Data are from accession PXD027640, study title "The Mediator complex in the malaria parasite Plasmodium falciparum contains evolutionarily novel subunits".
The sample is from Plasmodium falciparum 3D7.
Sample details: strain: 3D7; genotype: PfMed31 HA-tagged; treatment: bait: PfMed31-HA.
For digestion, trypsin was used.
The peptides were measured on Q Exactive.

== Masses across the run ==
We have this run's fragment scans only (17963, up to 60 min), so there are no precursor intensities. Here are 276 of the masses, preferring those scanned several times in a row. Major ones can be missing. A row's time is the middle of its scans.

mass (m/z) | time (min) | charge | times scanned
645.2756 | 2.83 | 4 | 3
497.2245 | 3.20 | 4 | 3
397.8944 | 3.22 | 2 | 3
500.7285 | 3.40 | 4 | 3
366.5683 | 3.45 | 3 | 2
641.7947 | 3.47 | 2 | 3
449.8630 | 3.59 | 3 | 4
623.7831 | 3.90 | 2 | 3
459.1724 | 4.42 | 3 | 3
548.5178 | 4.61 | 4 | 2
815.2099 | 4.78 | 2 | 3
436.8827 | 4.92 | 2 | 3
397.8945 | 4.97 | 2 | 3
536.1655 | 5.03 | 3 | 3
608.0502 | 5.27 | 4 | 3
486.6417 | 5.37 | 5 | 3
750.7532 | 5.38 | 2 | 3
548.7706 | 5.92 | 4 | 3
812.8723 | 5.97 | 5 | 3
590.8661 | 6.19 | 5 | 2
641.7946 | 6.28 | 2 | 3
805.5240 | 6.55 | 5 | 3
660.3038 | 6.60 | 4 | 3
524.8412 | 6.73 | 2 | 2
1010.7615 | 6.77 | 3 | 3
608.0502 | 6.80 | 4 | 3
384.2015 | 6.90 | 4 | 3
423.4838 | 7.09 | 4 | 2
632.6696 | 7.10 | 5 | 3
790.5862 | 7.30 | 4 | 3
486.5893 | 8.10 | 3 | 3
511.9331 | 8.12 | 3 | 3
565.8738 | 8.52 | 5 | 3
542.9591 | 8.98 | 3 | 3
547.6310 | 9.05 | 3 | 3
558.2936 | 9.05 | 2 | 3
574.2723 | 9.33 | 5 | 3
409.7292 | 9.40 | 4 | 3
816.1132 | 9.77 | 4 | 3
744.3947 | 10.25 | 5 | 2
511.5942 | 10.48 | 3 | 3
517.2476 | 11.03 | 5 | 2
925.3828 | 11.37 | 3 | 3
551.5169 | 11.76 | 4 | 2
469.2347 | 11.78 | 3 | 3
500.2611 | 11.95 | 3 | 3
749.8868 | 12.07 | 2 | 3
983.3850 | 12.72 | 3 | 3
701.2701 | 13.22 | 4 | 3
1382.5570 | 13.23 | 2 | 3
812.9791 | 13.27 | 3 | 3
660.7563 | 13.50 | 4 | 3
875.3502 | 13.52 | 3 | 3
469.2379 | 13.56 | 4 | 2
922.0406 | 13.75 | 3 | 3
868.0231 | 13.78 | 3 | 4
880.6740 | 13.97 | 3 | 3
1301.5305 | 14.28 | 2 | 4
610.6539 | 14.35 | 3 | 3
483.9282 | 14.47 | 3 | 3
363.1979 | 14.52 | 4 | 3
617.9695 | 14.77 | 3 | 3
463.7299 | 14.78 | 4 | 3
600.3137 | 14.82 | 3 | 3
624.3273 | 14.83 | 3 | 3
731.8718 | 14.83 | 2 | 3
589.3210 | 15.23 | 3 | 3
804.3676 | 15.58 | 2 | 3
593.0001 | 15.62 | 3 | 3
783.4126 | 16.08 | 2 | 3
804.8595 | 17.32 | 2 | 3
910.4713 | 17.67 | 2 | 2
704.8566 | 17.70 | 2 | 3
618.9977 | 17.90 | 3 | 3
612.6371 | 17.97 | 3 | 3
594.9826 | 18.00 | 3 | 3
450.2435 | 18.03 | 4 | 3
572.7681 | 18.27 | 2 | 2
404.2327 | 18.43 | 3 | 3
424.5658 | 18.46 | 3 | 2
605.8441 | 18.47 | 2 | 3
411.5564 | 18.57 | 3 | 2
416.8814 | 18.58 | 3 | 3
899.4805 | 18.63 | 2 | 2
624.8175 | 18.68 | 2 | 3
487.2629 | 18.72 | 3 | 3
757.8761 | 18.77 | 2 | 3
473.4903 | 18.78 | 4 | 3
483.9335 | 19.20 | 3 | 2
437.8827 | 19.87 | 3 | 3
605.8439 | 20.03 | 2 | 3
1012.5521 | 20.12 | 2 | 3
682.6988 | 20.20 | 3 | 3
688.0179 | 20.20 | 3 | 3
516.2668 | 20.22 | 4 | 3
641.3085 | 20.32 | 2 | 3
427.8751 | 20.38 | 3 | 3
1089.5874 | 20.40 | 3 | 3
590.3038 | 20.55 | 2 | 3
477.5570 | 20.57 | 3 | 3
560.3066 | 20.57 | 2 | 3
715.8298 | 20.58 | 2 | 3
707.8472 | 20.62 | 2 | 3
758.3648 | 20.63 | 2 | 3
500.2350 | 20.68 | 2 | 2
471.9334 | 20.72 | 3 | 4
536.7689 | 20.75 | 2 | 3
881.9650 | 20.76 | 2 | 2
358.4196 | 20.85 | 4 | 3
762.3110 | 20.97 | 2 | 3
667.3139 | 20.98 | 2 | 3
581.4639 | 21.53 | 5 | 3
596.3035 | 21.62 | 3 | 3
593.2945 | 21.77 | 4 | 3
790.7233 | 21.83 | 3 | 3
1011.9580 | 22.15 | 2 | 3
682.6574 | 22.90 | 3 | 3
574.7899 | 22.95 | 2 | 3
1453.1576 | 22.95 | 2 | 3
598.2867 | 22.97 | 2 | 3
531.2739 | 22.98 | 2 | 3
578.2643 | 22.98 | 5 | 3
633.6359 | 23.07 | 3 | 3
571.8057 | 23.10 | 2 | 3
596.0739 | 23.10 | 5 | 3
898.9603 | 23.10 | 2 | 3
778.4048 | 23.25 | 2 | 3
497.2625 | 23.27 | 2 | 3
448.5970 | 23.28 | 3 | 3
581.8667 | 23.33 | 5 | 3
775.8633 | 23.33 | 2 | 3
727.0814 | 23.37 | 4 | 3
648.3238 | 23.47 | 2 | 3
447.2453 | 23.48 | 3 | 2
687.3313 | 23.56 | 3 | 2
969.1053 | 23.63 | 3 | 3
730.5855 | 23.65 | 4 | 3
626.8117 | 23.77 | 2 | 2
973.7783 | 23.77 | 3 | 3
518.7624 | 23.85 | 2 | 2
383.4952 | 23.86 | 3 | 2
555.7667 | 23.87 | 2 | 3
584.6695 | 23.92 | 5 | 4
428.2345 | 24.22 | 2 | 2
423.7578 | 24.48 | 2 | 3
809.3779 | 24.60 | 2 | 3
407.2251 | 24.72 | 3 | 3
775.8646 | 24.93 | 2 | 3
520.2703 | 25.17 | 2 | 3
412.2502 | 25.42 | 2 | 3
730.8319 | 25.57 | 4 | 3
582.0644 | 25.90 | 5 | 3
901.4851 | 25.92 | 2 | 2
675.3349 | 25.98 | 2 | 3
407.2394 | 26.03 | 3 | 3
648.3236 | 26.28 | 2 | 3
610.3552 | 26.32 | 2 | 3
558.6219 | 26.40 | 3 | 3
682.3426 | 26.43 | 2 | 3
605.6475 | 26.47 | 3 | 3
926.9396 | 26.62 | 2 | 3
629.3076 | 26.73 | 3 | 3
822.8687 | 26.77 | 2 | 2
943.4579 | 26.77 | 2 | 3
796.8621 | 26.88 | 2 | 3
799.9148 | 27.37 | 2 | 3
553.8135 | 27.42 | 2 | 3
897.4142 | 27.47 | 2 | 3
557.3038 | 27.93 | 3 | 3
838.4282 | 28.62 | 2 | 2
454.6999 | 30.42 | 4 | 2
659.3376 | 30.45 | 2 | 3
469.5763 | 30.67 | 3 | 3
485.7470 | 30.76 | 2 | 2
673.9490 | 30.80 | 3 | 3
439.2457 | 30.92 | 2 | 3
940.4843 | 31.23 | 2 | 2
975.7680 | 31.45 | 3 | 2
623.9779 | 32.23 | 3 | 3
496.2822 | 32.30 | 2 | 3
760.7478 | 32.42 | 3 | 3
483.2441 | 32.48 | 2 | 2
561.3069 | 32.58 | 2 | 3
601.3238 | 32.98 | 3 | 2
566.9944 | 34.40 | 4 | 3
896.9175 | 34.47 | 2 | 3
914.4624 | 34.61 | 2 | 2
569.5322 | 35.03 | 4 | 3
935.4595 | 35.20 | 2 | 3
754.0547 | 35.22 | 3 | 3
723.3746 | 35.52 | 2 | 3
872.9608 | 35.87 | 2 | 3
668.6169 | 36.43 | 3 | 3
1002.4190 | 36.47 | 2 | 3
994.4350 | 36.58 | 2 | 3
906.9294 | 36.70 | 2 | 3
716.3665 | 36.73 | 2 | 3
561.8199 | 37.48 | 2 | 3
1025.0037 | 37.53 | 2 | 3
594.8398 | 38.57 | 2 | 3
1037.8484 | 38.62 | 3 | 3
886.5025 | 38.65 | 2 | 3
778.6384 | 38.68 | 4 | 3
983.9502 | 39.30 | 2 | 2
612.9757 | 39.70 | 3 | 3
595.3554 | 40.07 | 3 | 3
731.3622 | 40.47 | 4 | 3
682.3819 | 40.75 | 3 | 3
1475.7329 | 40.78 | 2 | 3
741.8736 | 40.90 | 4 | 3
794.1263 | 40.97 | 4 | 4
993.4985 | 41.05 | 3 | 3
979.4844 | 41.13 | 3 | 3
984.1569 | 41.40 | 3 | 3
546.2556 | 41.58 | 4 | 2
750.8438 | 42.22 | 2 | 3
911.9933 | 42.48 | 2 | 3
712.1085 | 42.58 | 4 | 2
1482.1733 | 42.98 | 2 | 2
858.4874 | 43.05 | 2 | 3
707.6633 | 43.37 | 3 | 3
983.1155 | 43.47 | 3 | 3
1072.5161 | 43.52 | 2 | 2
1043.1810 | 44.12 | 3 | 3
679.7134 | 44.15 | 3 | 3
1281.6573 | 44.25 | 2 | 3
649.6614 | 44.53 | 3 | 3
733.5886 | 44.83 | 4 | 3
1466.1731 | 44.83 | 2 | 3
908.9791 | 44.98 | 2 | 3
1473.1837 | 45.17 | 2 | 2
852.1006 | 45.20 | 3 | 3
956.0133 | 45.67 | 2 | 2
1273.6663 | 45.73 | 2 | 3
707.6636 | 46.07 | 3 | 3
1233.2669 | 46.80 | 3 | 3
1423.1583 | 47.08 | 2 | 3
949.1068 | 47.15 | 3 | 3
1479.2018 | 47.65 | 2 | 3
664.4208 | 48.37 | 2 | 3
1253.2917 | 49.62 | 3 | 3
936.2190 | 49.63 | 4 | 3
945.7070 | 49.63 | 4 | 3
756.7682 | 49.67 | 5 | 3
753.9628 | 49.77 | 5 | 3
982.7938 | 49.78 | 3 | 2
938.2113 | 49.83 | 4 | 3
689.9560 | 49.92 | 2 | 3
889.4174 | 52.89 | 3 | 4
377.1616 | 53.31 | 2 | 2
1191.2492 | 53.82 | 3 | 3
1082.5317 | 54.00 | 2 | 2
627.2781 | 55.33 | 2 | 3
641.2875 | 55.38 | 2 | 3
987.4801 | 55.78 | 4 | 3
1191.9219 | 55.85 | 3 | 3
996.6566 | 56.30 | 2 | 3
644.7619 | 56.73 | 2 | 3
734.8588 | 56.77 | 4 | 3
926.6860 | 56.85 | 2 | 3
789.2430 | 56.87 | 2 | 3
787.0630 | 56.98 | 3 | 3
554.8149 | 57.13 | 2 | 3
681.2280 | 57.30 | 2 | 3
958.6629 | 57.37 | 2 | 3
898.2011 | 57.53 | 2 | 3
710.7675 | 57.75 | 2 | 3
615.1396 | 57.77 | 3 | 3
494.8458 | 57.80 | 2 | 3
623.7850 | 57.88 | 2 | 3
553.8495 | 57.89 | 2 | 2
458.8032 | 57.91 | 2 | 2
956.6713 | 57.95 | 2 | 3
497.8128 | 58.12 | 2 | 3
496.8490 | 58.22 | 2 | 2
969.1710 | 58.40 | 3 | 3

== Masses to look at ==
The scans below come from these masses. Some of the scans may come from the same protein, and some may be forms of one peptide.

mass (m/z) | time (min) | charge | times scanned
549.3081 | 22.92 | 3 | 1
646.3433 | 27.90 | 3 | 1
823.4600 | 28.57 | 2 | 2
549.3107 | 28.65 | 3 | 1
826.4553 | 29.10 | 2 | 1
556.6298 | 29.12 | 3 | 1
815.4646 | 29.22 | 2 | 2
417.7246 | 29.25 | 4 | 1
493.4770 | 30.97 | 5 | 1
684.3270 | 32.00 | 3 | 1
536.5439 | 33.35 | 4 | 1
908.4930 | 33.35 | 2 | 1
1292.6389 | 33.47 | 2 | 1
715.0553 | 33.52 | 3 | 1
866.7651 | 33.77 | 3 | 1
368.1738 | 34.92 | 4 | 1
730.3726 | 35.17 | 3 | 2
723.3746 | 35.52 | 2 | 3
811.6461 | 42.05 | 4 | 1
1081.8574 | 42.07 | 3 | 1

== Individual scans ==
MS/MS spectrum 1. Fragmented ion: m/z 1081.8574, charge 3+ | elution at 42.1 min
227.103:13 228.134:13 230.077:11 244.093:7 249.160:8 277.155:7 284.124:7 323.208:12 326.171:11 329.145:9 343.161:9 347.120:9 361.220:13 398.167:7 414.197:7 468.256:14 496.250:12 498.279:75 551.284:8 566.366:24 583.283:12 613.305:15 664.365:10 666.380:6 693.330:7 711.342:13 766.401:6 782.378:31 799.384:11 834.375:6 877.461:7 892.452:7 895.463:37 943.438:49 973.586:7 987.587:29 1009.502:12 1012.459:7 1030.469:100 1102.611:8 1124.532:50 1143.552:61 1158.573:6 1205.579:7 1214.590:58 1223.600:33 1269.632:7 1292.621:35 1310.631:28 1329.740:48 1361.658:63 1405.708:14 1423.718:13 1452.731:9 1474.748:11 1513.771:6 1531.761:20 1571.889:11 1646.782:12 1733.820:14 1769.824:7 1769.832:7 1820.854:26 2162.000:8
Fragment ions: int(IN) 228.134; int(ND) 230.077; int(NDV) 329.145; int(IND) 343.161; int(SSDG) 347.120; y(3) 361.220; int(AIND) 414.197; a(5) 468.256; b(5) 496.250; y(4) 498.279; b(6) 583.283; y(5) 613.305; b(7)-H2O 693.330; b(7) 711.342; b(8) 782.378; y(6) 799.384; b(9) 895.463; y(8) 943.438; b(10) 1009.502; y(9)-H2O 1012.459; y(9) 1030.469; b(11) 1124.532; y(10) 1143.552; y(11) 1214.590; b(12) 1223.600; b(13)-H2O 1292.621; b(13) 1310.631; y(12) 1361.658; b(14)-H2O 1405.708; b(14) 1423.718; y(13) 1474.748; y(14) 1531.761; y(15) 1646.782; y(16) 1733.820; b(18) 1769.832; y(17) 1820.854
Candidate: SLTGHSQAINDVSISSDGLFALSGSWDHSVR
Posterior probability: 99%
Next best: -

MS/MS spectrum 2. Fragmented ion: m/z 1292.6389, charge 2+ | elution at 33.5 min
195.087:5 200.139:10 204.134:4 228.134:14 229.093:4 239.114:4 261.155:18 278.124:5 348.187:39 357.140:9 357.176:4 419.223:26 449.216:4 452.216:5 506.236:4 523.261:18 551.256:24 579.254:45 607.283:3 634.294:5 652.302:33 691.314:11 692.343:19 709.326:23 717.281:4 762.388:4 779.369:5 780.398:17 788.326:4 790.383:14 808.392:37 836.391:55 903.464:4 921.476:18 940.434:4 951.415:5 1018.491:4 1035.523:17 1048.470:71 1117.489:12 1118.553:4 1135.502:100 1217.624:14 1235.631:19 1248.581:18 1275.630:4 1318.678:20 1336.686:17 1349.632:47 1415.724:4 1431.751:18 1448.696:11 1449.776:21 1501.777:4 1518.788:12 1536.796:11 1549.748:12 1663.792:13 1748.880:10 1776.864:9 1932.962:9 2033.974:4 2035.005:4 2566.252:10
Fragment ions: int(GH) 195.087; a(2) 200.139; y(2) 204.134; b(2) 228.134; int(HT) 239.114; y(3) 261.155; y(4) 348.187; int(SPDG) 357.140; b(3) 357.176; y(5) 419.223; a(5) 523.261; b(5) 551.256; y(6) 579.254; b(6)-H2O 634.294; b(6) 652.302; b(7)-H2O 691.314; y(7) 692.343; b(7) 709.326; y(8) 779.369; a(8) 780.398; b(8)-H2O 790.383; b(8) 808.392; y(9) 836.391; b(9) 921.476; y(10) 951.415; b(10)-NH3 1018.491; b(10) 1035.523; y(11) 1048.470; y(12)-H2O 1117.489; b(11)-H2O 1118.553; y(12) 1135.502; b(12)-H2O 1217.624; b(12) 1235.631; y(13) 1248.581; b(13)-H2O 1318.678; b(13) 1336.686; y(14) 1349.632; b(14)-H2O 1431.751; y(15) 1448.696; b(14) 1449.776; b(15)-H2O 1518.788; b(15) 1536.796; y(16) 1549.748; y(17) 1663.792; b(17) 1748.880; y(18) 1776.864; y(20) 1932.962
Candidate: NLEGHTGVLNTVTISPDGSLC[Carbamidomethyl]ASGGK
Posterior probability: 99%
Next best: -

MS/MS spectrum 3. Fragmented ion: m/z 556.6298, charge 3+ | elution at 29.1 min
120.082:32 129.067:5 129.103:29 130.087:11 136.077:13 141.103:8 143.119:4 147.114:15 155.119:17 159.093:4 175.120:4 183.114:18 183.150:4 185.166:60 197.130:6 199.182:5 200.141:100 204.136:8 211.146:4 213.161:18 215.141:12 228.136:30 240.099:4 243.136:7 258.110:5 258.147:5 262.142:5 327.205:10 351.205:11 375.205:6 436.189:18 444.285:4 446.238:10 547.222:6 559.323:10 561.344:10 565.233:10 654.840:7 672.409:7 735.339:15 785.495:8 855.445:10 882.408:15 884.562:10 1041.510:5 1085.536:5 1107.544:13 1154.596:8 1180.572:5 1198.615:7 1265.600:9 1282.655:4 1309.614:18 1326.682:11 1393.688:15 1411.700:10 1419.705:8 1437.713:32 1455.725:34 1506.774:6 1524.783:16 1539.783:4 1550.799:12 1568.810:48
Fragment ions: imm(F) 120.082; y(1)-H2O 129.103; y(1)-NH3 130.087; y(1) 147.114; a(2) 185.166; y(2) 204.136; b(2) 213.161; y(3) 351.205; y(5) 561.344; y(11)-H2O^2 654.840; y(6)-NH3 672.409; y(9) 1085.536; b(9) 1107.544; y(10) 1198.615; y(11) 1326.682; y(12)-H2O 1437.713; y(12) 1455.725; y(13)-H2O 1550.799; y(13) 1568.810
Candidate: VLEQLTEQKPIFGK + a potassium ion in place of a proton (+37.956 Da) (site open)
Posterior probability: 90%
Next best: -

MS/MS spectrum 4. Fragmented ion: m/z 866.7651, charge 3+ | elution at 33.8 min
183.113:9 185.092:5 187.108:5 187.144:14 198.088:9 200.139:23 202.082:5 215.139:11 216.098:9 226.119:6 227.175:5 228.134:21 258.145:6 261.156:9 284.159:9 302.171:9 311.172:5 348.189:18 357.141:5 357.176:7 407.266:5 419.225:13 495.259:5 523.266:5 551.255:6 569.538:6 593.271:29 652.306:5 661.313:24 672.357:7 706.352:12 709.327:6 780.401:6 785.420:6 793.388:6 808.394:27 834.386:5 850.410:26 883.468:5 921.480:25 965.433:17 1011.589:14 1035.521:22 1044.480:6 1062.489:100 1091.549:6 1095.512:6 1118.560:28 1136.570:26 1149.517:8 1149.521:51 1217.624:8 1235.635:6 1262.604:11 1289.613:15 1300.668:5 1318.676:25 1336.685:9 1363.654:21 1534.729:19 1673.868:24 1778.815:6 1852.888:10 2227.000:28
Relative to scan 2, this peptide measures about 14.01 Da heavier. Shared peaks include that scan's b(8), b(9), b(10), b(12), b(13), y(3), y(4) and y(5). Moved by the same mass: scan 2's y(6) to 593.271, y(7) to 706.352, y(8) to 793.388, y(9) to 850.410, y(10) to 965.433.
Fragment ions: int(SP) 185.092; y(2)-NH3 187.108; int(TI-CO) 187.144; int(NT-H2O) 198.088; a(2) 200.139; int(SGG) 202.082; int(TI) 215.139; int(NT) 216.098; b(2) 228.134; int(TGV) 258.145; y(3) 261.156; int(TVT-H2O) 284.159; int(TVT) 302.171; y(4) 348.189; int(SPDG) 357.141; b(3) 357.176; y(5) 419.225; a(5) 523.266; b(5) 551.255; y(6) 593.271; b(6) 652.306; y(7) 706.352; b(7) 709.327; a(8) 780.401; y(8) 793.388; b(8) 808.394; y(9) 850.410; b(9) 921.480; y(10) 965.433; b(10) 1035.521; y(11)-H2O 1044.480; y(11) 1062.489; b(11)-H2O 1118.560; b(11) 1136.570; y(12) 1149.521; b(12)-H2O 1217.624; b(12) 1235.635; y(13) 1262.604; b(13)-H2O 1318.676; b(13) 1336.685; y(14) 1363.654
Candidate: NLEGHTGVLNTVTISPDGSLC[Propionamide]ASGGK
Posterior probability: 90%
Next best: -

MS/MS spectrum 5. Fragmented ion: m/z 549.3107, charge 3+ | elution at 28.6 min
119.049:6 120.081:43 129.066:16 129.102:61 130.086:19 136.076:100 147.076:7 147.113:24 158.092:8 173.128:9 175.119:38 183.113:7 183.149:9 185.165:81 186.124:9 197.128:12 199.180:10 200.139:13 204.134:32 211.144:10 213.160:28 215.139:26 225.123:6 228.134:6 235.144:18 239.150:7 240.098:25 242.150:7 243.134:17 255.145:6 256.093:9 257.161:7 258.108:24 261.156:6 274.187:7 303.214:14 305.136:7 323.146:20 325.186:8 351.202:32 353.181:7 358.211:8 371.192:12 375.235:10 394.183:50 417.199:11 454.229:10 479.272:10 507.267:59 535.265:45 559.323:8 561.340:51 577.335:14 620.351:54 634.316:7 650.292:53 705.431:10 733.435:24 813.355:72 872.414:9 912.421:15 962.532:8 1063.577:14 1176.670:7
Against scan 3, the neutral mass is about 21.96 Da lighter. Shared peaks include scan 3's b(2), y(1), y(2) and y(3). Shifted by that mass: that scan's y(9) to 1063.577, y(10) to 1176.670.
Fragment ions: imm(F) 120.081; y(1)-H2O 129.102; y(1)-NH3 130.086; y(1) 147.113; a(2) 185.165; y(2)-H2O 186.124; y(2) 204.134; b(2) 213.160; y(3) 351.202; int(LEQ-H2O) 353.181; int(LEQ) 371.192; y(5) 577.335; y(6) 705.431; y(8) 962.532; y(9) 1063.577; y(10) 1176.670
Candidate: VLEQLTEQKP[Oxidation]IFGK
Posterior probability: 70%
Next best: -

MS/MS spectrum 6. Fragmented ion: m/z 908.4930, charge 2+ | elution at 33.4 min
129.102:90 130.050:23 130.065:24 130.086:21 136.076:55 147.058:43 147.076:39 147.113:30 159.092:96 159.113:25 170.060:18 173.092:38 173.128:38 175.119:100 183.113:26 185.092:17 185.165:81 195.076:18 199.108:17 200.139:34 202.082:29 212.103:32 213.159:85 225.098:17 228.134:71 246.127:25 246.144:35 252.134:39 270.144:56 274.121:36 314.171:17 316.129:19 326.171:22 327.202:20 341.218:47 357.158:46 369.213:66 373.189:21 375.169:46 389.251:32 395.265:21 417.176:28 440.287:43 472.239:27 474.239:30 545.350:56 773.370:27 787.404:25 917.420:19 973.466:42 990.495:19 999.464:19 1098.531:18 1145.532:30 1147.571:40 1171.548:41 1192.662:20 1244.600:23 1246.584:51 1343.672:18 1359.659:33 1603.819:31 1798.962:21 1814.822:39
Fragment ions: y(1) 175.119; a(2) 185.165; b(2) 213.159; int(VLN) 327.202; int(LNI) 341.218; y(3) 389.251; b(4) 440.287; y(4) 545.350; y(7)-NH3 787.404; y(9)-NH3 973.466; y(9) 990.495; y(11)-NH3 1246.584; y(12)-NH3 1359.659; y(14) 1603.819
Candidate: LVLNIC[Propionamide]VGESGDRLTR
Posterior probability: 40%
Next best: -

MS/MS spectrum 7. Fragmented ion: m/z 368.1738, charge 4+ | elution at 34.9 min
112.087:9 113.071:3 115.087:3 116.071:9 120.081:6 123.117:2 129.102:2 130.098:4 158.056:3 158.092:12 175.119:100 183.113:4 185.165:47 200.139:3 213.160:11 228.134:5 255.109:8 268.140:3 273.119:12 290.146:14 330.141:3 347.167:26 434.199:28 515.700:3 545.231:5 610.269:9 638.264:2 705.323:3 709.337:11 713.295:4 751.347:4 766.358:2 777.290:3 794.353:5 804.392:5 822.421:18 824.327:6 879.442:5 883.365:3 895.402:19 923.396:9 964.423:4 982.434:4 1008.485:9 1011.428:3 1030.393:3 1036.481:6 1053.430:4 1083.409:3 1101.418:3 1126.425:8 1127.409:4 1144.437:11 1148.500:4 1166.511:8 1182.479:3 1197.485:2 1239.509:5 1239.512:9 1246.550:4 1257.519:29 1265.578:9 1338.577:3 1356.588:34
Fragment ions: imm(R-NH3) 112.087; y(1)-NH3 158.092; y(1) 175.119; a(2) 185.165; int(LN-CO) 200.139; b(2) 213.160; int(LN) 228.134; y(2)-NH3 273.119; y(2) 290.146; y(3)-NH3 330.141; y(3) 347.167; y(4) 434.199; y(9)^2 515.700; a(9) 1008.485; y(9) 1030.393; b(9) 1036.481; y(10)-H2O 1126.425; y(10)-NH3 1127.409; y(10) 1144.437; y(11)-H2O 1239.509; y(11) 1257.519; y(12)-H2O 1338.577; y(12) 1356.588
Candidate: LVLNIC[Carbamidomethyl]VGESGDR with a calcium ion in place of two protons (+37.947 Da) (unlocalised)
Posterior probability: 90%
Next best: -

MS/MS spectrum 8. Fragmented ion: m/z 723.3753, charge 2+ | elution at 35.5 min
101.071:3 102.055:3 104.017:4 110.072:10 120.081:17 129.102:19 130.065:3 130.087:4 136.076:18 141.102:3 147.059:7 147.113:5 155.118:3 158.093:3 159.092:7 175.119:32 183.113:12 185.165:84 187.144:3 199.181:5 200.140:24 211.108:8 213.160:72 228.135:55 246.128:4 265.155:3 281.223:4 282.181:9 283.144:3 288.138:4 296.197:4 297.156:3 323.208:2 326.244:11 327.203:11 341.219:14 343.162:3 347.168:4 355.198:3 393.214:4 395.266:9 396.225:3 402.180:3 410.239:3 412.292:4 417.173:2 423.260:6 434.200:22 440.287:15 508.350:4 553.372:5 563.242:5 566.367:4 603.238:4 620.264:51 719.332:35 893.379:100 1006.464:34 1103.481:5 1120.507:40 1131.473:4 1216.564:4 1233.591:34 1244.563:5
Compared with scan 7, the neutral mass is about 23.93 Da lighter. Shared peaks include that scan's b(2), y(1), y(3) and y(4). Shifted by that mass: scan 7's y(9) to 1006.464, y(10) to 1120.507, y(11) to 1233.591.
Fragment ions: imm(E) 102.055; y(1)-NH3 158.093; y(1) 175.119; a(2) 185.165; int(LN-CO) 200.140; b(2) 213.160; int(LN) 228.135; int(IC[Propionamide]) 288.138; b(3) 326.244; int(VLN) 327.203; int(LNI) 341.219; y(3) 347.168; int(NIC[Propionamide]) 402.180; a(4) 412.292; y(4)-NH3 417.173; b(4)-NH3 423.260; y(4) 434.200; b(4) 440.287; b(5) 553.372; y(5) 563.242; y(6)-NH3 603.238; y(6) 620.264; y(7) 719.332; y(8) 893.379; y(9) 1006.464; y(10)-NH3 1103.481; y(10) 1120.507; y(11)-NH3 1216.564; y(11) 1233.591
Candidate: LVLNIC[Propionamide]VGESGDR
Posterior probability: 90%
Next best: -

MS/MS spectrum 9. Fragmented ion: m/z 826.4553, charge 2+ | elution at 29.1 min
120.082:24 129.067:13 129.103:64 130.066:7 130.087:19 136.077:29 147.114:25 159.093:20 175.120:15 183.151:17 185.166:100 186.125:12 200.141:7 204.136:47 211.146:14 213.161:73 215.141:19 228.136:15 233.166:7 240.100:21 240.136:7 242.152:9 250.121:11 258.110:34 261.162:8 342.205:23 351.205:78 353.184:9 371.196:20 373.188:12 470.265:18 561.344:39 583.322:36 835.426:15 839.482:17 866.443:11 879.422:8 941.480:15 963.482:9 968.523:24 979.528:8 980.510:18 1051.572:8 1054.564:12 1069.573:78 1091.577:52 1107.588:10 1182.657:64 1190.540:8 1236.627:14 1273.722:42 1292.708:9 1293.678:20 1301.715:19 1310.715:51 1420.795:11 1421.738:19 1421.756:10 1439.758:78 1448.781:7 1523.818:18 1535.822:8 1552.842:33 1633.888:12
Relative to scan 3, the neutral mass is about 15.97 Da lighter. Recurring here: that scan's b(2), y(1), y(2), y(3) and y(5). Moved by the same mass: scan 3's b(9) to 1091.577, y(9) to 1069.573, y(10) to 1182.657, y(11) to 1310.715, y(12) to 1439.758.
Fragment ions: imm(F) 120.082; y(1)-H2O 129.103; y(1)-NH3 130.087; y(1) 147.114; int(PI-CO) 183.151; a(2) 185.166; y(2)-H2O 186.125; y(2) 204.136; int(PI) 211.146; b(2) 213.161; int(LT) 215.141; int(IF-CO) 233.166; int(EQ-H2O) 240.100; int(QL) 242.152; int(EQ) 258.110; int(IF) 261.162; b(3) 342.205; y(3) 351.205; int(LEQ-H2O) 353.184; int(LEQ) 371.196; b(4) 470.265; y(5) 561.344; y(10)-NH3^2 583.322; b(7) 835.426; b(8) 963.482; y(8) 968.523; y(9)-H2O 1051.572; y(9) 1069.573; b(9) 1091.577; y(10) 1182.657; a(11) 1273.722; y(11)-H2O 1292.708; y(11)-NH3 1293.678; b(11) 1301.715; y(11) 1310.715; a(12) 1420.795; y(12)-H2O 1421.738; y(12) 1439.758; b(12) 1448.781; y(13)-NH3 1535.822; y(13) 1552.842
Candidate: VLEQLTEQKPIFGK and a sodium ion in place of a proton (+21.982 Da), position not fixed by the fragments
Posterior probability: 90%
Next best: -

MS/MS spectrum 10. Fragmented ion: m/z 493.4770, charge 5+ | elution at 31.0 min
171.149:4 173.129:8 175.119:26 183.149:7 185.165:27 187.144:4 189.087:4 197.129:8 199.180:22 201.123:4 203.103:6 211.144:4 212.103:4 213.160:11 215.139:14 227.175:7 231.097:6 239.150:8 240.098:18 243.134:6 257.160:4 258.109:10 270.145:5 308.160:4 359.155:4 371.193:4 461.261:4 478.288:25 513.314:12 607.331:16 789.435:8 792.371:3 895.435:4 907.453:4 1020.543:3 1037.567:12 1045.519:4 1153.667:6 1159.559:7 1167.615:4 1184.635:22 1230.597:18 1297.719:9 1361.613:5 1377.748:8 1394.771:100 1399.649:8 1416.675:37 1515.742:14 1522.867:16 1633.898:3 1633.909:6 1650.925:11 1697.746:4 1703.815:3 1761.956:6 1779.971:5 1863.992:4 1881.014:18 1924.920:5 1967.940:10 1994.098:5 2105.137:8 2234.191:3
Against scan 3, this peptide measures about 795.48 Da heavier. Recurring here: scan 3's b(2). Shifted by that mass: scan 3's y(9) to 1881.014 (y(15) here), y(10) to 1994.098 (y(16) here).
Fragment ions: y(1) 175.119; int(PI-CO) 183.149; a(2) 185.165; int(LT-CO) 187.144; int(LT-H2O) 197.129; int(TE-CO) 203.103; int(PI) 211.144; b(2) 213.160; int(LT) 215.139; int(TE) 231.097; int(EQ-H2O) 240.098; int(LE) 243.134; int(QK) 257.160; int(EQ) 258.109; int(TEQ) 359.155; int(LEQ) 371.193; y(8)-NH3 1020.543; y(8) 1037.567; y(9)-NH3 1167.615; y(9) 1184.635; y(10) 1297.719; y(11)-NH3 1377.748; y(11) 1394.771; y(12) 1522.867; y(13)-NH3 1633.898; y(13) 1650.925; y(14)-H2O 1761.956; y(14) 1779.971; y(15)-NH3 1863.992; y(15) 1881.014; y(16) 1994.098; y(17)-NH3 2105.137; y(18)-NH3 2234.191
Candidate: VLEQLTEQKPIFGKC[Carbamidomethyl]RFTIR
Posterior probability: 99%
Next best: -

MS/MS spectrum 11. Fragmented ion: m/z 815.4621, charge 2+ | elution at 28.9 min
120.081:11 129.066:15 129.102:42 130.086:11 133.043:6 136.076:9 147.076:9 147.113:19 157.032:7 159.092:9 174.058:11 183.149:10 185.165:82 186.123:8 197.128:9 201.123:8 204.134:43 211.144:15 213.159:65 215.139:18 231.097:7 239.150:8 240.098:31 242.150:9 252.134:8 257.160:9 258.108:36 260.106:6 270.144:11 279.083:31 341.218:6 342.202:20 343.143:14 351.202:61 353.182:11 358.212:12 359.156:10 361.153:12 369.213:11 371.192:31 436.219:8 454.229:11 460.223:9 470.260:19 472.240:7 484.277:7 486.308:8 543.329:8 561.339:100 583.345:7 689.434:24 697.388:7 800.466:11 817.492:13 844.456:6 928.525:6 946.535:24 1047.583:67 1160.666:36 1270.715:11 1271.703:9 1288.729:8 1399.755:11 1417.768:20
Compared with scan 9, the neutral mass is about 21.99 Da lighter. Recurring here: that scan's b(2), b(3), b(4), y(1), y(2), y(3) and y(5). Shifted by that mass: that scan's y(8) to 946.535, y(9) to 1047.583, y(10) to 1160.666, y(11) to 1288.729, y(12) to 1417.768.
Fragment ions: imm(F) 120.081; y(1)-H2O 129.102; y(1)-NH3 130.086; y(1) 147.113; int(PI-CO) 183.149; a(2) 185.165; y(2)-H2O 186.123; int(LT-H2O) 197.128; y(2) 204.134; int(PI) 211.144; b(2) 213.159; int(LT) 215.139; int(TE) 231.097; int(EQ-H2O) 240.098; int(QL) 242.150; int(QK) 257.160; int(EQ) 258.108; b(3) 342.202; y(3) 351.202; int(LEQ-H2O) 353.182; int(PIF) 358.212; int(TEQ) 359.156; int(LEQ) 371.192; b(4) 470.260; int(EQLT) 472.240; int(LEQL) 484.277; int(KPIF) 486.308; y(5) 561.339; b(5) 583.345; y(6) 689.434; y(7)-NH3 800.466; y(7) 817.492; y(8)-H2O 928.525; y(8) 946.535; y(9) 1047.583; y(10) 1160.666; y(11)-H2O 1270.715; y(11)-NH3 1271.703; y(11) 1288.729; y(12)-H2O 1399.755; y(12) 1417.768
Candidate: VLEQLTEQKPIFGK
Posterior probability: 99%
Next best: -

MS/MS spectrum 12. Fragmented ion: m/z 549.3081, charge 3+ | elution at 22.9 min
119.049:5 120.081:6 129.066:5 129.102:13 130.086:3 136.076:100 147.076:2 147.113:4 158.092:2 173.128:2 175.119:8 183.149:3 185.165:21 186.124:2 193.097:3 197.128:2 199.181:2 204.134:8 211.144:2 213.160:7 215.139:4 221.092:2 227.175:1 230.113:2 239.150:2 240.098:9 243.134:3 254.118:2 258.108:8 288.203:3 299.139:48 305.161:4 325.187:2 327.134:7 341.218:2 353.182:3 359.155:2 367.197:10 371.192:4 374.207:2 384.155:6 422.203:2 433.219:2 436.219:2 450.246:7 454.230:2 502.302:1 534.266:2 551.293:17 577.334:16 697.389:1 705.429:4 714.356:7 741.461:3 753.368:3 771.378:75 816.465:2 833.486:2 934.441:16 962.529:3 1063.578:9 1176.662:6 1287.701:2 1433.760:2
Fragment ions: imm(F) 120.081; y(1)-H2O 129.102; y(1)-NH3 130.086; y(1) 147.113; a(2) 185.165; y(2)-H2O 186.124; y(2) 204.134; b(2) 213.160; y(5) 577.334; y(6) 705.429; y(7)-NH3 816.465; y(7) 833.486; y(8) 962.529; y(9) 1063.578; y(10) 1176.662; y(11)-NH3 1287.701; y(12) 1433.760
Candidate: VLEQLTEQKP[Oxidation]IFGK
Posterior probability: 35%
Next best: -

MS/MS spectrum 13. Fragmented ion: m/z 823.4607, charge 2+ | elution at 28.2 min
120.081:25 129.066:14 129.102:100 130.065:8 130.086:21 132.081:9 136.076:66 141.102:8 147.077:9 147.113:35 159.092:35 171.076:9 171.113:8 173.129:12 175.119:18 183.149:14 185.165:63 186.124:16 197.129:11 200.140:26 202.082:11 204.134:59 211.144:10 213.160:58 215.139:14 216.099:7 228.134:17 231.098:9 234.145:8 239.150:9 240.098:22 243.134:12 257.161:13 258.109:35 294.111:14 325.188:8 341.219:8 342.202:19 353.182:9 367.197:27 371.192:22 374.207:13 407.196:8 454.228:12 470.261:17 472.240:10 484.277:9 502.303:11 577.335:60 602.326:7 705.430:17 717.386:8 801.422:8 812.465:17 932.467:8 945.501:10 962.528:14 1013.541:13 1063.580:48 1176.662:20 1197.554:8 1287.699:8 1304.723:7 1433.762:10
Fragment ions: imm(F) 120.081; y(1)-H2O 129.102; y(1)-NH3 130.086; y(1) 147.113; a(2) 185.165; y(2)-H2O 186.124; int(LT-H2O) 197.129; y(2) 204.134; b(2) 213.160; int(LT) 215.139; int(TE) 231.098; int(EQ-H2O) 240.098; int(LE) 243.134; int(QK) 257.161; int(EQ) 258.109; b(3) 342.202; int(LEQ-H2O) 353.182; int(LEQ) 371.192; int(P[Oxidation]IF) 374.207; b(4) 470.261; int(EQLT) 472.240; int(LEQL) 484.277; int(KP[Oxidation]IF) 502.303; y(5) 577.335; y(6) 705.430; y(12)^2 717.386; y(8)-NH3 945.501; y(8) 962.528; y(9) 1063.580; y(10) 1176.662; y(11)-NH3 1287.699; y(11) 1304.723; y(12) 1433.762
Candidate: VLEQLTEQKP[Oxidation]IFGK
Posterior probability: 35%
Next best: -

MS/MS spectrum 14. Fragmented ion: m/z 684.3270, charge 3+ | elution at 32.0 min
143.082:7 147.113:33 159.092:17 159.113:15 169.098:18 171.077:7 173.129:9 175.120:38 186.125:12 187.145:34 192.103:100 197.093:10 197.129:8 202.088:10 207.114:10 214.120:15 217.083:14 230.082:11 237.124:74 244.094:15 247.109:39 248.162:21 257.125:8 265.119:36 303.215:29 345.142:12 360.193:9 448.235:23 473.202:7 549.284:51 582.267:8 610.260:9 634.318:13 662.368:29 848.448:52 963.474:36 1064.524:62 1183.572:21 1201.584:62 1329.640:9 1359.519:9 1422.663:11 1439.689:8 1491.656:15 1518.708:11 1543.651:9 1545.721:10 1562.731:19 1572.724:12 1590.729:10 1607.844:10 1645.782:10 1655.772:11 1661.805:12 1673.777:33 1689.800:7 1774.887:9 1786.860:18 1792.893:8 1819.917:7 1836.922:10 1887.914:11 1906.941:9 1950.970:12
Fragment ions: imm(W) 159.092; y(1) 175.120; int(TD) 217.083; a(2) 237.124; int(DQ) 244.094; b(2)-H2O 247.109; int(QQ) 257.125; b(2) 265.119; int(TDQ) 345.142; b(3)-H2O 360.193; y(3) 448.235; int(TDQQ) 473.202; y(4) 549.284; y(5) 662.368; y(6) 848.448; y(7) 963.474; y(8) 1064.524; y(9)-H2O 1183.572; y(9) 1201.584; y(10) 1329.640; y(11)-H2O 1439.689; y(12) 1572.724; y(13)-H2O 1655.772; y(13) 1673.777; y(14) 1786.860; y(15) 1887.914
Candidate: YTITDQQHTDWITC[Propionamide]VR
Posterior probability: 75%
Next best: -

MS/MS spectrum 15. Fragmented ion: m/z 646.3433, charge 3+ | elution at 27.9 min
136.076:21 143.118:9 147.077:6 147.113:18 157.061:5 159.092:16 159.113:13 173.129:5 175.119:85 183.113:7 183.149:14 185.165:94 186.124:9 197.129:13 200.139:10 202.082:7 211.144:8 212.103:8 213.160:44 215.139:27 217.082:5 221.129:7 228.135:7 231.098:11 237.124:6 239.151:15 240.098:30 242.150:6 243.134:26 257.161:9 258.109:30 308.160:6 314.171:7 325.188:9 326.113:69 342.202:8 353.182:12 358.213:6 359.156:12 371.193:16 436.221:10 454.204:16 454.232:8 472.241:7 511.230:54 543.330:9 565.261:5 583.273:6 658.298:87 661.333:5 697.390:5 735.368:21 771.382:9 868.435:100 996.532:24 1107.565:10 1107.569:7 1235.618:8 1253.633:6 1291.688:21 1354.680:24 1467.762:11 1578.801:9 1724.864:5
Compared with scan 11, this peptide measures about 307.10 Da heavier. Shared peaks include that scan's b(2) and b(3). Moved by the same mass: that scan's y(1) to 454.204 (y(3) here), y(2) to 511.230 (y(4) here), y(3) to 658.298 (y(5) here), y(5) to 868.435 (y(7) here), y(6) to 996.532 (y(8) here).
Fragment ions: y(1) 175.119; int(PI-CO) 183.149; a(2) 185.165; int(GK) 186.124; int(LT-H2O) 197.129; int(PI) 211.144; b(2) 213.160; int(LT) 215.139; int(TE) 231.098; int(EQ-H2O) 240.098; int(QL) 242.150; int(LE) 243.134; int(QK) 257.161; int(EQ) 258.109; y(2) 326.113; b(3) 342.202; int(LEQ-H2O) 353.182; int(PIF) 358.213; int(TEQ) 359.156; int(LEQ) 371.193; y(3) 454.204; int(EQLT) 472.241; y(4) 511.230; int(PIFGK) 543.330; y(5) 658.298; y(6) 771.382; y(7) 868.435; y(8) 996.532; y(9)-NH3 1107.565; y(10)-H2O 1235.618; y(10) 1253.633; y(11) 1354.680; y(12) 1467.762; y(13)-NH3 1578.801; y(14) 1724.864
Candidate: VLEQLTEQKPIFGKC[Trioxidation]R
Posterior probability: 90%
Next best: -

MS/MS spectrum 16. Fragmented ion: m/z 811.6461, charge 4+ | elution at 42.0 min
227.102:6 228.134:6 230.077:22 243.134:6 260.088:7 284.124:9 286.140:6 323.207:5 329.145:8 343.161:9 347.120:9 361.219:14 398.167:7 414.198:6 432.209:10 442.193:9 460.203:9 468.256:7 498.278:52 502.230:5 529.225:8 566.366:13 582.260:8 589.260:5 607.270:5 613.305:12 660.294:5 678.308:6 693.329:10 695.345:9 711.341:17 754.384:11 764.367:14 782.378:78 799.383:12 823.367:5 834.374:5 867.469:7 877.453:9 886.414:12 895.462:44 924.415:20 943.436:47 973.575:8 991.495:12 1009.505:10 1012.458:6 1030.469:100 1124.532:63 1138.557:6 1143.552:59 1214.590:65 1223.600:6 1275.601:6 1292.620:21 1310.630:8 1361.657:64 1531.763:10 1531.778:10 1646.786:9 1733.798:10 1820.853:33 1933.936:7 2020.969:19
Same neutral mass as scan 1, at another charge and at about the same time. Shared peaks include scan 1's y(8), y(9), y(10), y(11), y(12), y(14), y(15) and y(17).
Fragment ions: int(IN) 228.134; int(ND) 230.077; int(SDG) 260.088; int(DGL) 286.140; int(NDV) 329.145; int(IND) 343.161; int(SSDG) 347.120; y(3) 361.219; int(AIND) 414.198; y(4) 498.278; y(5) 613.305; b(7)-H2O 693.329; b(7) 711.341; a(8) 754.384; b(8)-H2O 764.367; b(8) 782.378; y(6) 799.383; a(9) 867.469; b(9)-H2O 877.453; y(7) 886.414; b(9) 895.462; y(8) 943.436; b(10)-H2O 991.495; b(10) 1009.505; y(9)-H2O 1012.458; y(9) 1030.469; b(11) 1124.532; y(10) 1143.552; y(11) 1214.590; b(12) 1223.600; b(13)-H2O 1292.620; b(13) 1310.630; y(12) 1361.657; y(14) 1531.763; y(15) 1646.786; y(17) 1820.853; y(18) 1933.936; y(19) 2020.969
Candidate: SLTGHSQAINDVSISSDGLFALSGSWDHSVR
Posterior probability: 99%
Next best: -

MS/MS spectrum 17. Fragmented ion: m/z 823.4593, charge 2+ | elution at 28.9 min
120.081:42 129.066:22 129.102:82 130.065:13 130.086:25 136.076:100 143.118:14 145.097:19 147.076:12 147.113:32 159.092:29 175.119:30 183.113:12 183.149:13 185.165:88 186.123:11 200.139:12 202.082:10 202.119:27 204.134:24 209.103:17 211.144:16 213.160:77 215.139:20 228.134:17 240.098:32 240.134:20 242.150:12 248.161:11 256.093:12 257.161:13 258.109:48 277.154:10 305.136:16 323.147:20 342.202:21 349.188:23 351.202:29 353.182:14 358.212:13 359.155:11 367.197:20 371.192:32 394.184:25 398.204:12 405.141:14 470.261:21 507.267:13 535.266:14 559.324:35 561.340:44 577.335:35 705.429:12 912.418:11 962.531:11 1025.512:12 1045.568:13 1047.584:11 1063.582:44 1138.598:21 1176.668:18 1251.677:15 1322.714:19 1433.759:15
Against scan 11, the neutral mass is about 15.99 Da heavier. Recurring here: scan 11's b(2), b(3), b(4), y(1), y(2) and y(3). Moved by the same mass: that scan's y(5) to 577.335, y(6) to 705.429, y(8) to 962.531, y(9) to 1063.582, y(10) to 1176.668.
Fragment ions: imm(F) 120.081; y(1)-H2O 129.102; y(1)-NH3 130.086; y(1) 147.113; a(2) 185.165; y(2)-H2O 186.123; y(2) 204.134; b(2) 213.160; b(3) 342.202; y(3) 351.202; int(LEQ-H2O) 353.182; int(TEQ) 359.155; int(LEQ) 371.192; b(4) 470.261; y(5) 577.335; y(6) 705.429; y(8) 962.531; y(9)-H2O 1045.568; y(9) 1063.582; y(10) 1176.668; y(12) 1433.759
Candidate: VLEQLTEQKP[Oxidation]IFGK
Posterior probability: 65%
Next best: -

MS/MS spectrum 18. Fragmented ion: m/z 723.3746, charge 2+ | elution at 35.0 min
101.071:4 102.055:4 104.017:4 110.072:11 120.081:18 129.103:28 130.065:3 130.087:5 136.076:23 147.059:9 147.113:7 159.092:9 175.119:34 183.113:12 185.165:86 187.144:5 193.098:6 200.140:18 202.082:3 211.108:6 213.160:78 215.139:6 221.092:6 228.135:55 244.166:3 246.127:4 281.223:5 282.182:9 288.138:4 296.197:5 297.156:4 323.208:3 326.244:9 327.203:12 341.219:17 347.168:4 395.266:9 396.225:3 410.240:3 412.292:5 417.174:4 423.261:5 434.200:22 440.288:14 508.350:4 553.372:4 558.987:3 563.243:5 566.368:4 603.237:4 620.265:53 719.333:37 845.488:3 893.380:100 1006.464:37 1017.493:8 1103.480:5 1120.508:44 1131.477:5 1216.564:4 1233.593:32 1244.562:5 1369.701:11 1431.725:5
The same precursor as scan 8. The peaks in common include scan 8's y(4), y(5), y(6), y(7), y(8), y(9), y(10) and y(11).
Fragment ions: imm(E) 102.055; y(1) 175.119; a(2) 185.165; int(LN-CO) 200.140; b(2) 213.160; int(LN) 228.135; int(IC[Propionamide]) 288.138; b(3) 326.244; int(VLN) 327.203; int(LNI) 341.219; y(3) 347.168; a(4) 412.292; y(4)-NH3 417.174; b(4)-NH3 423.261; y(4) 434.200; b(4) 440.288; b(5) 553.372; y(5) 563.243; y(6)-NH3 603.237; y(6) 620.265; y(7) 719.333; y(8) 893.380; y(9) 1006.464; y(10)-NH3 1103.480; y(10) 1120.508; y(11)-NH3 1216.564; y(11) 1233.593
Candidate: LVLNIC[Propionamide]VGESGDR
Posterior probability: 90%
Next best: -

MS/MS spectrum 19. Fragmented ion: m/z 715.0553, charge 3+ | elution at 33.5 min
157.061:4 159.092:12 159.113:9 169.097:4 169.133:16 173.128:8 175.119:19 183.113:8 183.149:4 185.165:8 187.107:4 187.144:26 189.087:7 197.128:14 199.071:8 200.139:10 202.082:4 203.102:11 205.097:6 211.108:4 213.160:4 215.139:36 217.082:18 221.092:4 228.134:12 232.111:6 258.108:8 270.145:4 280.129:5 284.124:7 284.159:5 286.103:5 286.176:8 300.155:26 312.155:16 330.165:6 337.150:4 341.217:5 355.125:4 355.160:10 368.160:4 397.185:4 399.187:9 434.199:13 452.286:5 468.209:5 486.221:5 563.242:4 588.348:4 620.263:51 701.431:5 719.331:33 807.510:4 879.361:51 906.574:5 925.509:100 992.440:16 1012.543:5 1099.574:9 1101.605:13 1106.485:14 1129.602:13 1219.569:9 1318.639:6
Compared with scan 8, the neutral mass is about 697.41 Da heavier. Shared peaks include that scan's y(1), y(4), y(5), y(6) and y(7).
Fragment ions: y(1) 175.119; a(2) 215.139; b(5)-NH3^2 284.159; int(LNI) 341.217; y(4) 434.199; b(4)-H2O 452.286; y(5) 563.242; y(6) 620.263; y(7) 719.331; b(7)-H2O 807.510; y(8) 879.361; b(8)-H2O 906.574; y(9) 992.440; y(10) 1106.485; y(11) 1219.569; y(12) 1318.639
Candidate: EIKVNKLVLNIC[Carbamidomethyl]VGESGDR
Posterior probability: 99%
Next best: -

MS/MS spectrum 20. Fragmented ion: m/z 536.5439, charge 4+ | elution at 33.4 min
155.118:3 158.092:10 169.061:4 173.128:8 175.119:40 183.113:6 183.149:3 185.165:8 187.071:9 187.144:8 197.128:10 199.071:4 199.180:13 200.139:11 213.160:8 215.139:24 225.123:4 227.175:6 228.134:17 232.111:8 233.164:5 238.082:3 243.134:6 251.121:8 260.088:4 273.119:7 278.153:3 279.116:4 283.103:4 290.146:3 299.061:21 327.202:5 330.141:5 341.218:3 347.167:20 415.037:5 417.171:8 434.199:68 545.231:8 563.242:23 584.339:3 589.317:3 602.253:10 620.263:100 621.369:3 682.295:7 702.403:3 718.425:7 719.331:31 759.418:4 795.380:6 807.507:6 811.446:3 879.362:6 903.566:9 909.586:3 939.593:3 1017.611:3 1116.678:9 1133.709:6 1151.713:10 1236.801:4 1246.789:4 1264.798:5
The same neutral mass as scan 19, at another charge and at about the same time. The peaks in common include scan 19's y(1), y(4), y(5), y(6), y(7) and y(8).
Fragment ions: y(1)-NH3 158.092; int(GE-H2O) 169.061; y(1) 175.119; int(LV-CO) 185.165; int(GE) 187.071; int(LN-CO) 200.139; int(LV) 213.160; a(2) 215.139; b(2)-H2O 225.123; int(LN) 228.134; b(2) 243.134; int(SGD) 260.088; y(2)-NH3 273.119; y(2) 290.146; int(VLN) 327.202; y(3)-NH3 330.141; int(LNI) 341.218; y(3) 347.167; y(4)-NH3 417.171; y(4) 434.199; y(5)-H2O 545.231; y(5) 563.242; b(5) 584.339; y(6)-H2O 602.253; y(6) 620.263; y(7) 719.331; b(7)-H2O 807.507; y(8) 879.362; b(10)-H2O 1133.709; b(10) 1151.713; a(11) 1236.801; b(11)-H2O 1246.789; b(11) 1264.798
Candidate: EIKVNKLVLNIC[Carbamidomethyl]VGESGDR
Posterior probability: 99%
Next best: -

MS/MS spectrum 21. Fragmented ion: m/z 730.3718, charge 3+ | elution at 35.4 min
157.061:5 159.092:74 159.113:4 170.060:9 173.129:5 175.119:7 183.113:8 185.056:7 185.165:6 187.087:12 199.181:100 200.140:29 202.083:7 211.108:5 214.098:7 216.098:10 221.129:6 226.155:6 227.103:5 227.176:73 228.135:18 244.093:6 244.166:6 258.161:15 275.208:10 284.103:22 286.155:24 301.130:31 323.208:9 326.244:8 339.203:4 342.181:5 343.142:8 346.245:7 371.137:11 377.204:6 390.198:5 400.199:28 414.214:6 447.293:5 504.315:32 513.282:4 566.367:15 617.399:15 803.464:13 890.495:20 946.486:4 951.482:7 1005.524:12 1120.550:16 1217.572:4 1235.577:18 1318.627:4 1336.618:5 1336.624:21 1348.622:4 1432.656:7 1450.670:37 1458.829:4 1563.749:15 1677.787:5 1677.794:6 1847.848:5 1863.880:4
Fragment ions: imm(W) 159.092; a(2) 199.181; int(AK) 200.140; int(NT) 216.098; b(2) 227.176; int(NI) 228.135; int(VW-CO) 258.161; y(2) 275.208; int(VW) 286.155; int(WN) 301.130; b(3) 326.244; y(3) 346.245; int(VWN) 400.199; int(WNI) 414.214; y(4) 447.293; y(5) 504.315; int(IVWN) 513.282; y(6) 617.399; y(8) 803.464; y(9) 890.495; y(10) 1005.524; y(11) 1120.550; y(12)-H2O 1217.572; y(12) 1235.577; y(13) 1336.624; y(14)-H2O 1432.656; y(14) 1450.670; y(15) 1563.749; y(16) 1677.794; y(17) 1863.880
Candidate: LIVWNINTDDDSGEIGTAKK
Posterior probability: 99%
Next best: -

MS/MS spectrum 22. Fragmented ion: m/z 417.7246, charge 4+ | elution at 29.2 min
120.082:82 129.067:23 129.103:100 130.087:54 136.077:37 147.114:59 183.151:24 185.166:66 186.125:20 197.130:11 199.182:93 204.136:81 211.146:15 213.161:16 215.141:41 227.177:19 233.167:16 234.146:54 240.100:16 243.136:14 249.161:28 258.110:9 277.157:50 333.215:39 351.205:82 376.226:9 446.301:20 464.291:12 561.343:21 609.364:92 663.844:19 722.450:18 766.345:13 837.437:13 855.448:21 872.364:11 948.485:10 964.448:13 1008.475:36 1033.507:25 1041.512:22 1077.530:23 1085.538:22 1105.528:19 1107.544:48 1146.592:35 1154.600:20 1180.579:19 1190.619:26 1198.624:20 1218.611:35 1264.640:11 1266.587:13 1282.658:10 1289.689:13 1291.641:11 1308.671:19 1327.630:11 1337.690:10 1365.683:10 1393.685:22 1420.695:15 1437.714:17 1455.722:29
Same neutral mass and time as scan 3, whose b(2), b(9), y(2), y(3), y(5), y(9), y(10) and y(12) are here too. So this is probably the same peptide, although on its own this scan gives no match.
Fragment ions: no ion series assigned
Candidate: none found

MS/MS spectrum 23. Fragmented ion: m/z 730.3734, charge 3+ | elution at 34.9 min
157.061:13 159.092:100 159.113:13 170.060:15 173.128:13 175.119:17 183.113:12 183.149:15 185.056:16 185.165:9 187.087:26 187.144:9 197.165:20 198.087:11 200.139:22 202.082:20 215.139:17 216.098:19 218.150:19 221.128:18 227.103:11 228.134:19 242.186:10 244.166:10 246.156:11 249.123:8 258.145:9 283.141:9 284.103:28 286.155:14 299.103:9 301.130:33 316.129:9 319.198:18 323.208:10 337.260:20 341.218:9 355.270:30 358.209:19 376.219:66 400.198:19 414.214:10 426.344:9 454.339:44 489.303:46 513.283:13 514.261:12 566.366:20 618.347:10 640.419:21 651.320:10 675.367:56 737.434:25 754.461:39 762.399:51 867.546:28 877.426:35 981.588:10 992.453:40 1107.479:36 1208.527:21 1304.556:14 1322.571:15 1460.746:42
Fragment ions: imm(W) 159.092; int(NT-H2O) 198.087; y(2)-H2O 200.139; int(NT) 216.098; y(2) 218.150; int(NI) 228.134; b(2) 242.186; int(VW) 286.155; int(WN) 301.130; y(3) 319.198; b(3)-H2O 337.260; b(3) 355.270; y(4)-H2O 358.209; y(4) 376.219; int(VWN) 400.198; int(WNI) 414.214; a(4) 426.344; b(4) 454.339; y(5) 489.303; int(IVWN) 513.283; y(6) 618.347; b(5) 640.419; y(7) 675.367; b(6)-NH3 737.434; b(6) 754.461; y(8) 762.399; b(7) 867.546; y(9) 877.426; b(8) 981.588; y(10) 992.453; y(11) 1107.479; y(12) 1208.527; y(13)-H2O 1304.556; y(13) 1322.571
Candidate: KLIVWNINTDDDSGEIGTAK
Posterior probability: 99%
Next best: -

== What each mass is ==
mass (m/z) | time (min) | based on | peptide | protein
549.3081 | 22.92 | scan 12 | VLEQLTEQKP[Oxidation]IFGK (only a guess) | 60S ribosomal protein L11a, putative (Q8IBQ6), if the peptide is right
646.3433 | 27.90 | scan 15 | VLEQLTEQKPIFGKC[Trioxidation]R | 60S ribosomal protein L11a, putative (Q8IBQ6)
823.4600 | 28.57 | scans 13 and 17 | VLEQLTEQKP[Oxidation]IFGK (uncertain) | 60S ribosomal protein L11a, putative (Q8IBQ6), if the peptide is right
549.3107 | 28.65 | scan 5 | VLEQLTEQKP[Oxidation]IFGK (uncertain) | 60S ribosomal protein L11a, putative (Q8IBQ6), if the peptide is right
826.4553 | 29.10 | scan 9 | VLEQLTEQKPIFGK with a sodium ion in place of a proton (+21.982 Da); the site is not settled | 60S ribosomal protein L11a, putative (Q8IBQ6)
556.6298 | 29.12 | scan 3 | VLEQLTEQKPIFGK with a potassium ion in place of a proton (+37.956 Da) (unlocalised) | 60S ribosomal protein L11a, putative (Q8IBQ6)
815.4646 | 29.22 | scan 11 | VLEQLTEQKPIFGK | 60S ribosomal protein L11a, putative (Q8IBQ6)
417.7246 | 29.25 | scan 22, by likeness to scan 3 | VLEQLTEQKPIFGK and a potassium ion in place of a proton (+37.956 Da), position not fixed by the fragments | 60S ribosomal protein L11a, putative (Q8IBQ6)
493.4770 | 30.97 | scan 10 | VLEQLTEQKPIFGKC[Carbamidomethyl]RFTIR | 60S ribosomal protein L11a, putative (Q8IBQ6)
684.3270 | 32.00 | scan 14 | YTITDQQHTDWITC[Propionamide]VR (uncertain) | Receptor for activated c kinase (Q8IBA0), if the peptide is right
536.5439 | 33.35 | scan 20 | EIKVNKLVLNIC[Carbamidomethyl]VGESGDR | 60S ribosomal protein L11a, putative (Q8IBQ6)
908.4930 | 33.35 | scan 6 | LVLNIC[Propionamide]VGESGDRLTR (only a guess) | 60S ribosomal protein L11a, putative (Q8IBQ6), if the peptide is right
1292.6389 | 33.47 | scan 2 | NLEGHTGVLNTVTISPDGSLC[Carbamidomethyl]ASGGK | Receptor for activated c kinase (Q8IBA0)
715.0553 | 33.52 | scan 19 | EIKVNKLVLNIC[Carbamidomethyl]VGESGDR | 60S ribosomal protein L11a, putative (Q8IBQ6)
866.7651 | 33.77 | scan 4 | NLEGHTGVLNTVTISPDGSLC[Propionamide]ASGGK | Receptor for activated c kinase (Q8IBA0)
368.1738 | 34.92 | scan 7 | LVLNIC[Carbamidomethyl]VGESGDR plus a calcium ion in place of two protons (+37.947 Da), site not determined | 60S ribosomal protein L11a, putative (Q8IBQ6)
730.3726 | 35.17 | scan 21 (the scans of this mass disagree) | LIVWNINTDDDSGEIGTAKK | Receptor for activated c kinase (Q8IBA0)
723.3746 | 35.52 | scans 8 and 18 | LVLNIC[Propionamide]VGESGDR | 60S ribosomal protein L11a, putative (Q8IBQ6)
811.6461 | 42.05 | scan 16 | SLTGHSQAINDVSISSDGLFALSGSWDHSVR | Receptor for activated c kinase (Q8IBA0)
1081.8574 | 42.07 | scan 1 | SLTGHSQAINDVSISSDGLFALSGSWDHSVR | Receptor for activated c kinase (Q8IBA0)

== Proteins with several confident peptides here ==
- Scans 1, 2, 4, 16, 21 and 23: 4 peptides of Receptor for activated c kinase (PF3D7_0826700, Q8IBA0). These scans cover residues 46-97 and 196-221 of its 323 residues. Scan 14 may belong here too.
- Scans 3, 7, 8, 9, 10, 11, 15, 18, 19 and 20: 5 peptides of 60S ribosomal protein L11a, putative (PF3D7_0719600, Q8IBQ6). These scans cover residues 11-29 and 36-55 of its 173 residues. Scans 5, 6, 12, 13 and 17 may belong here too.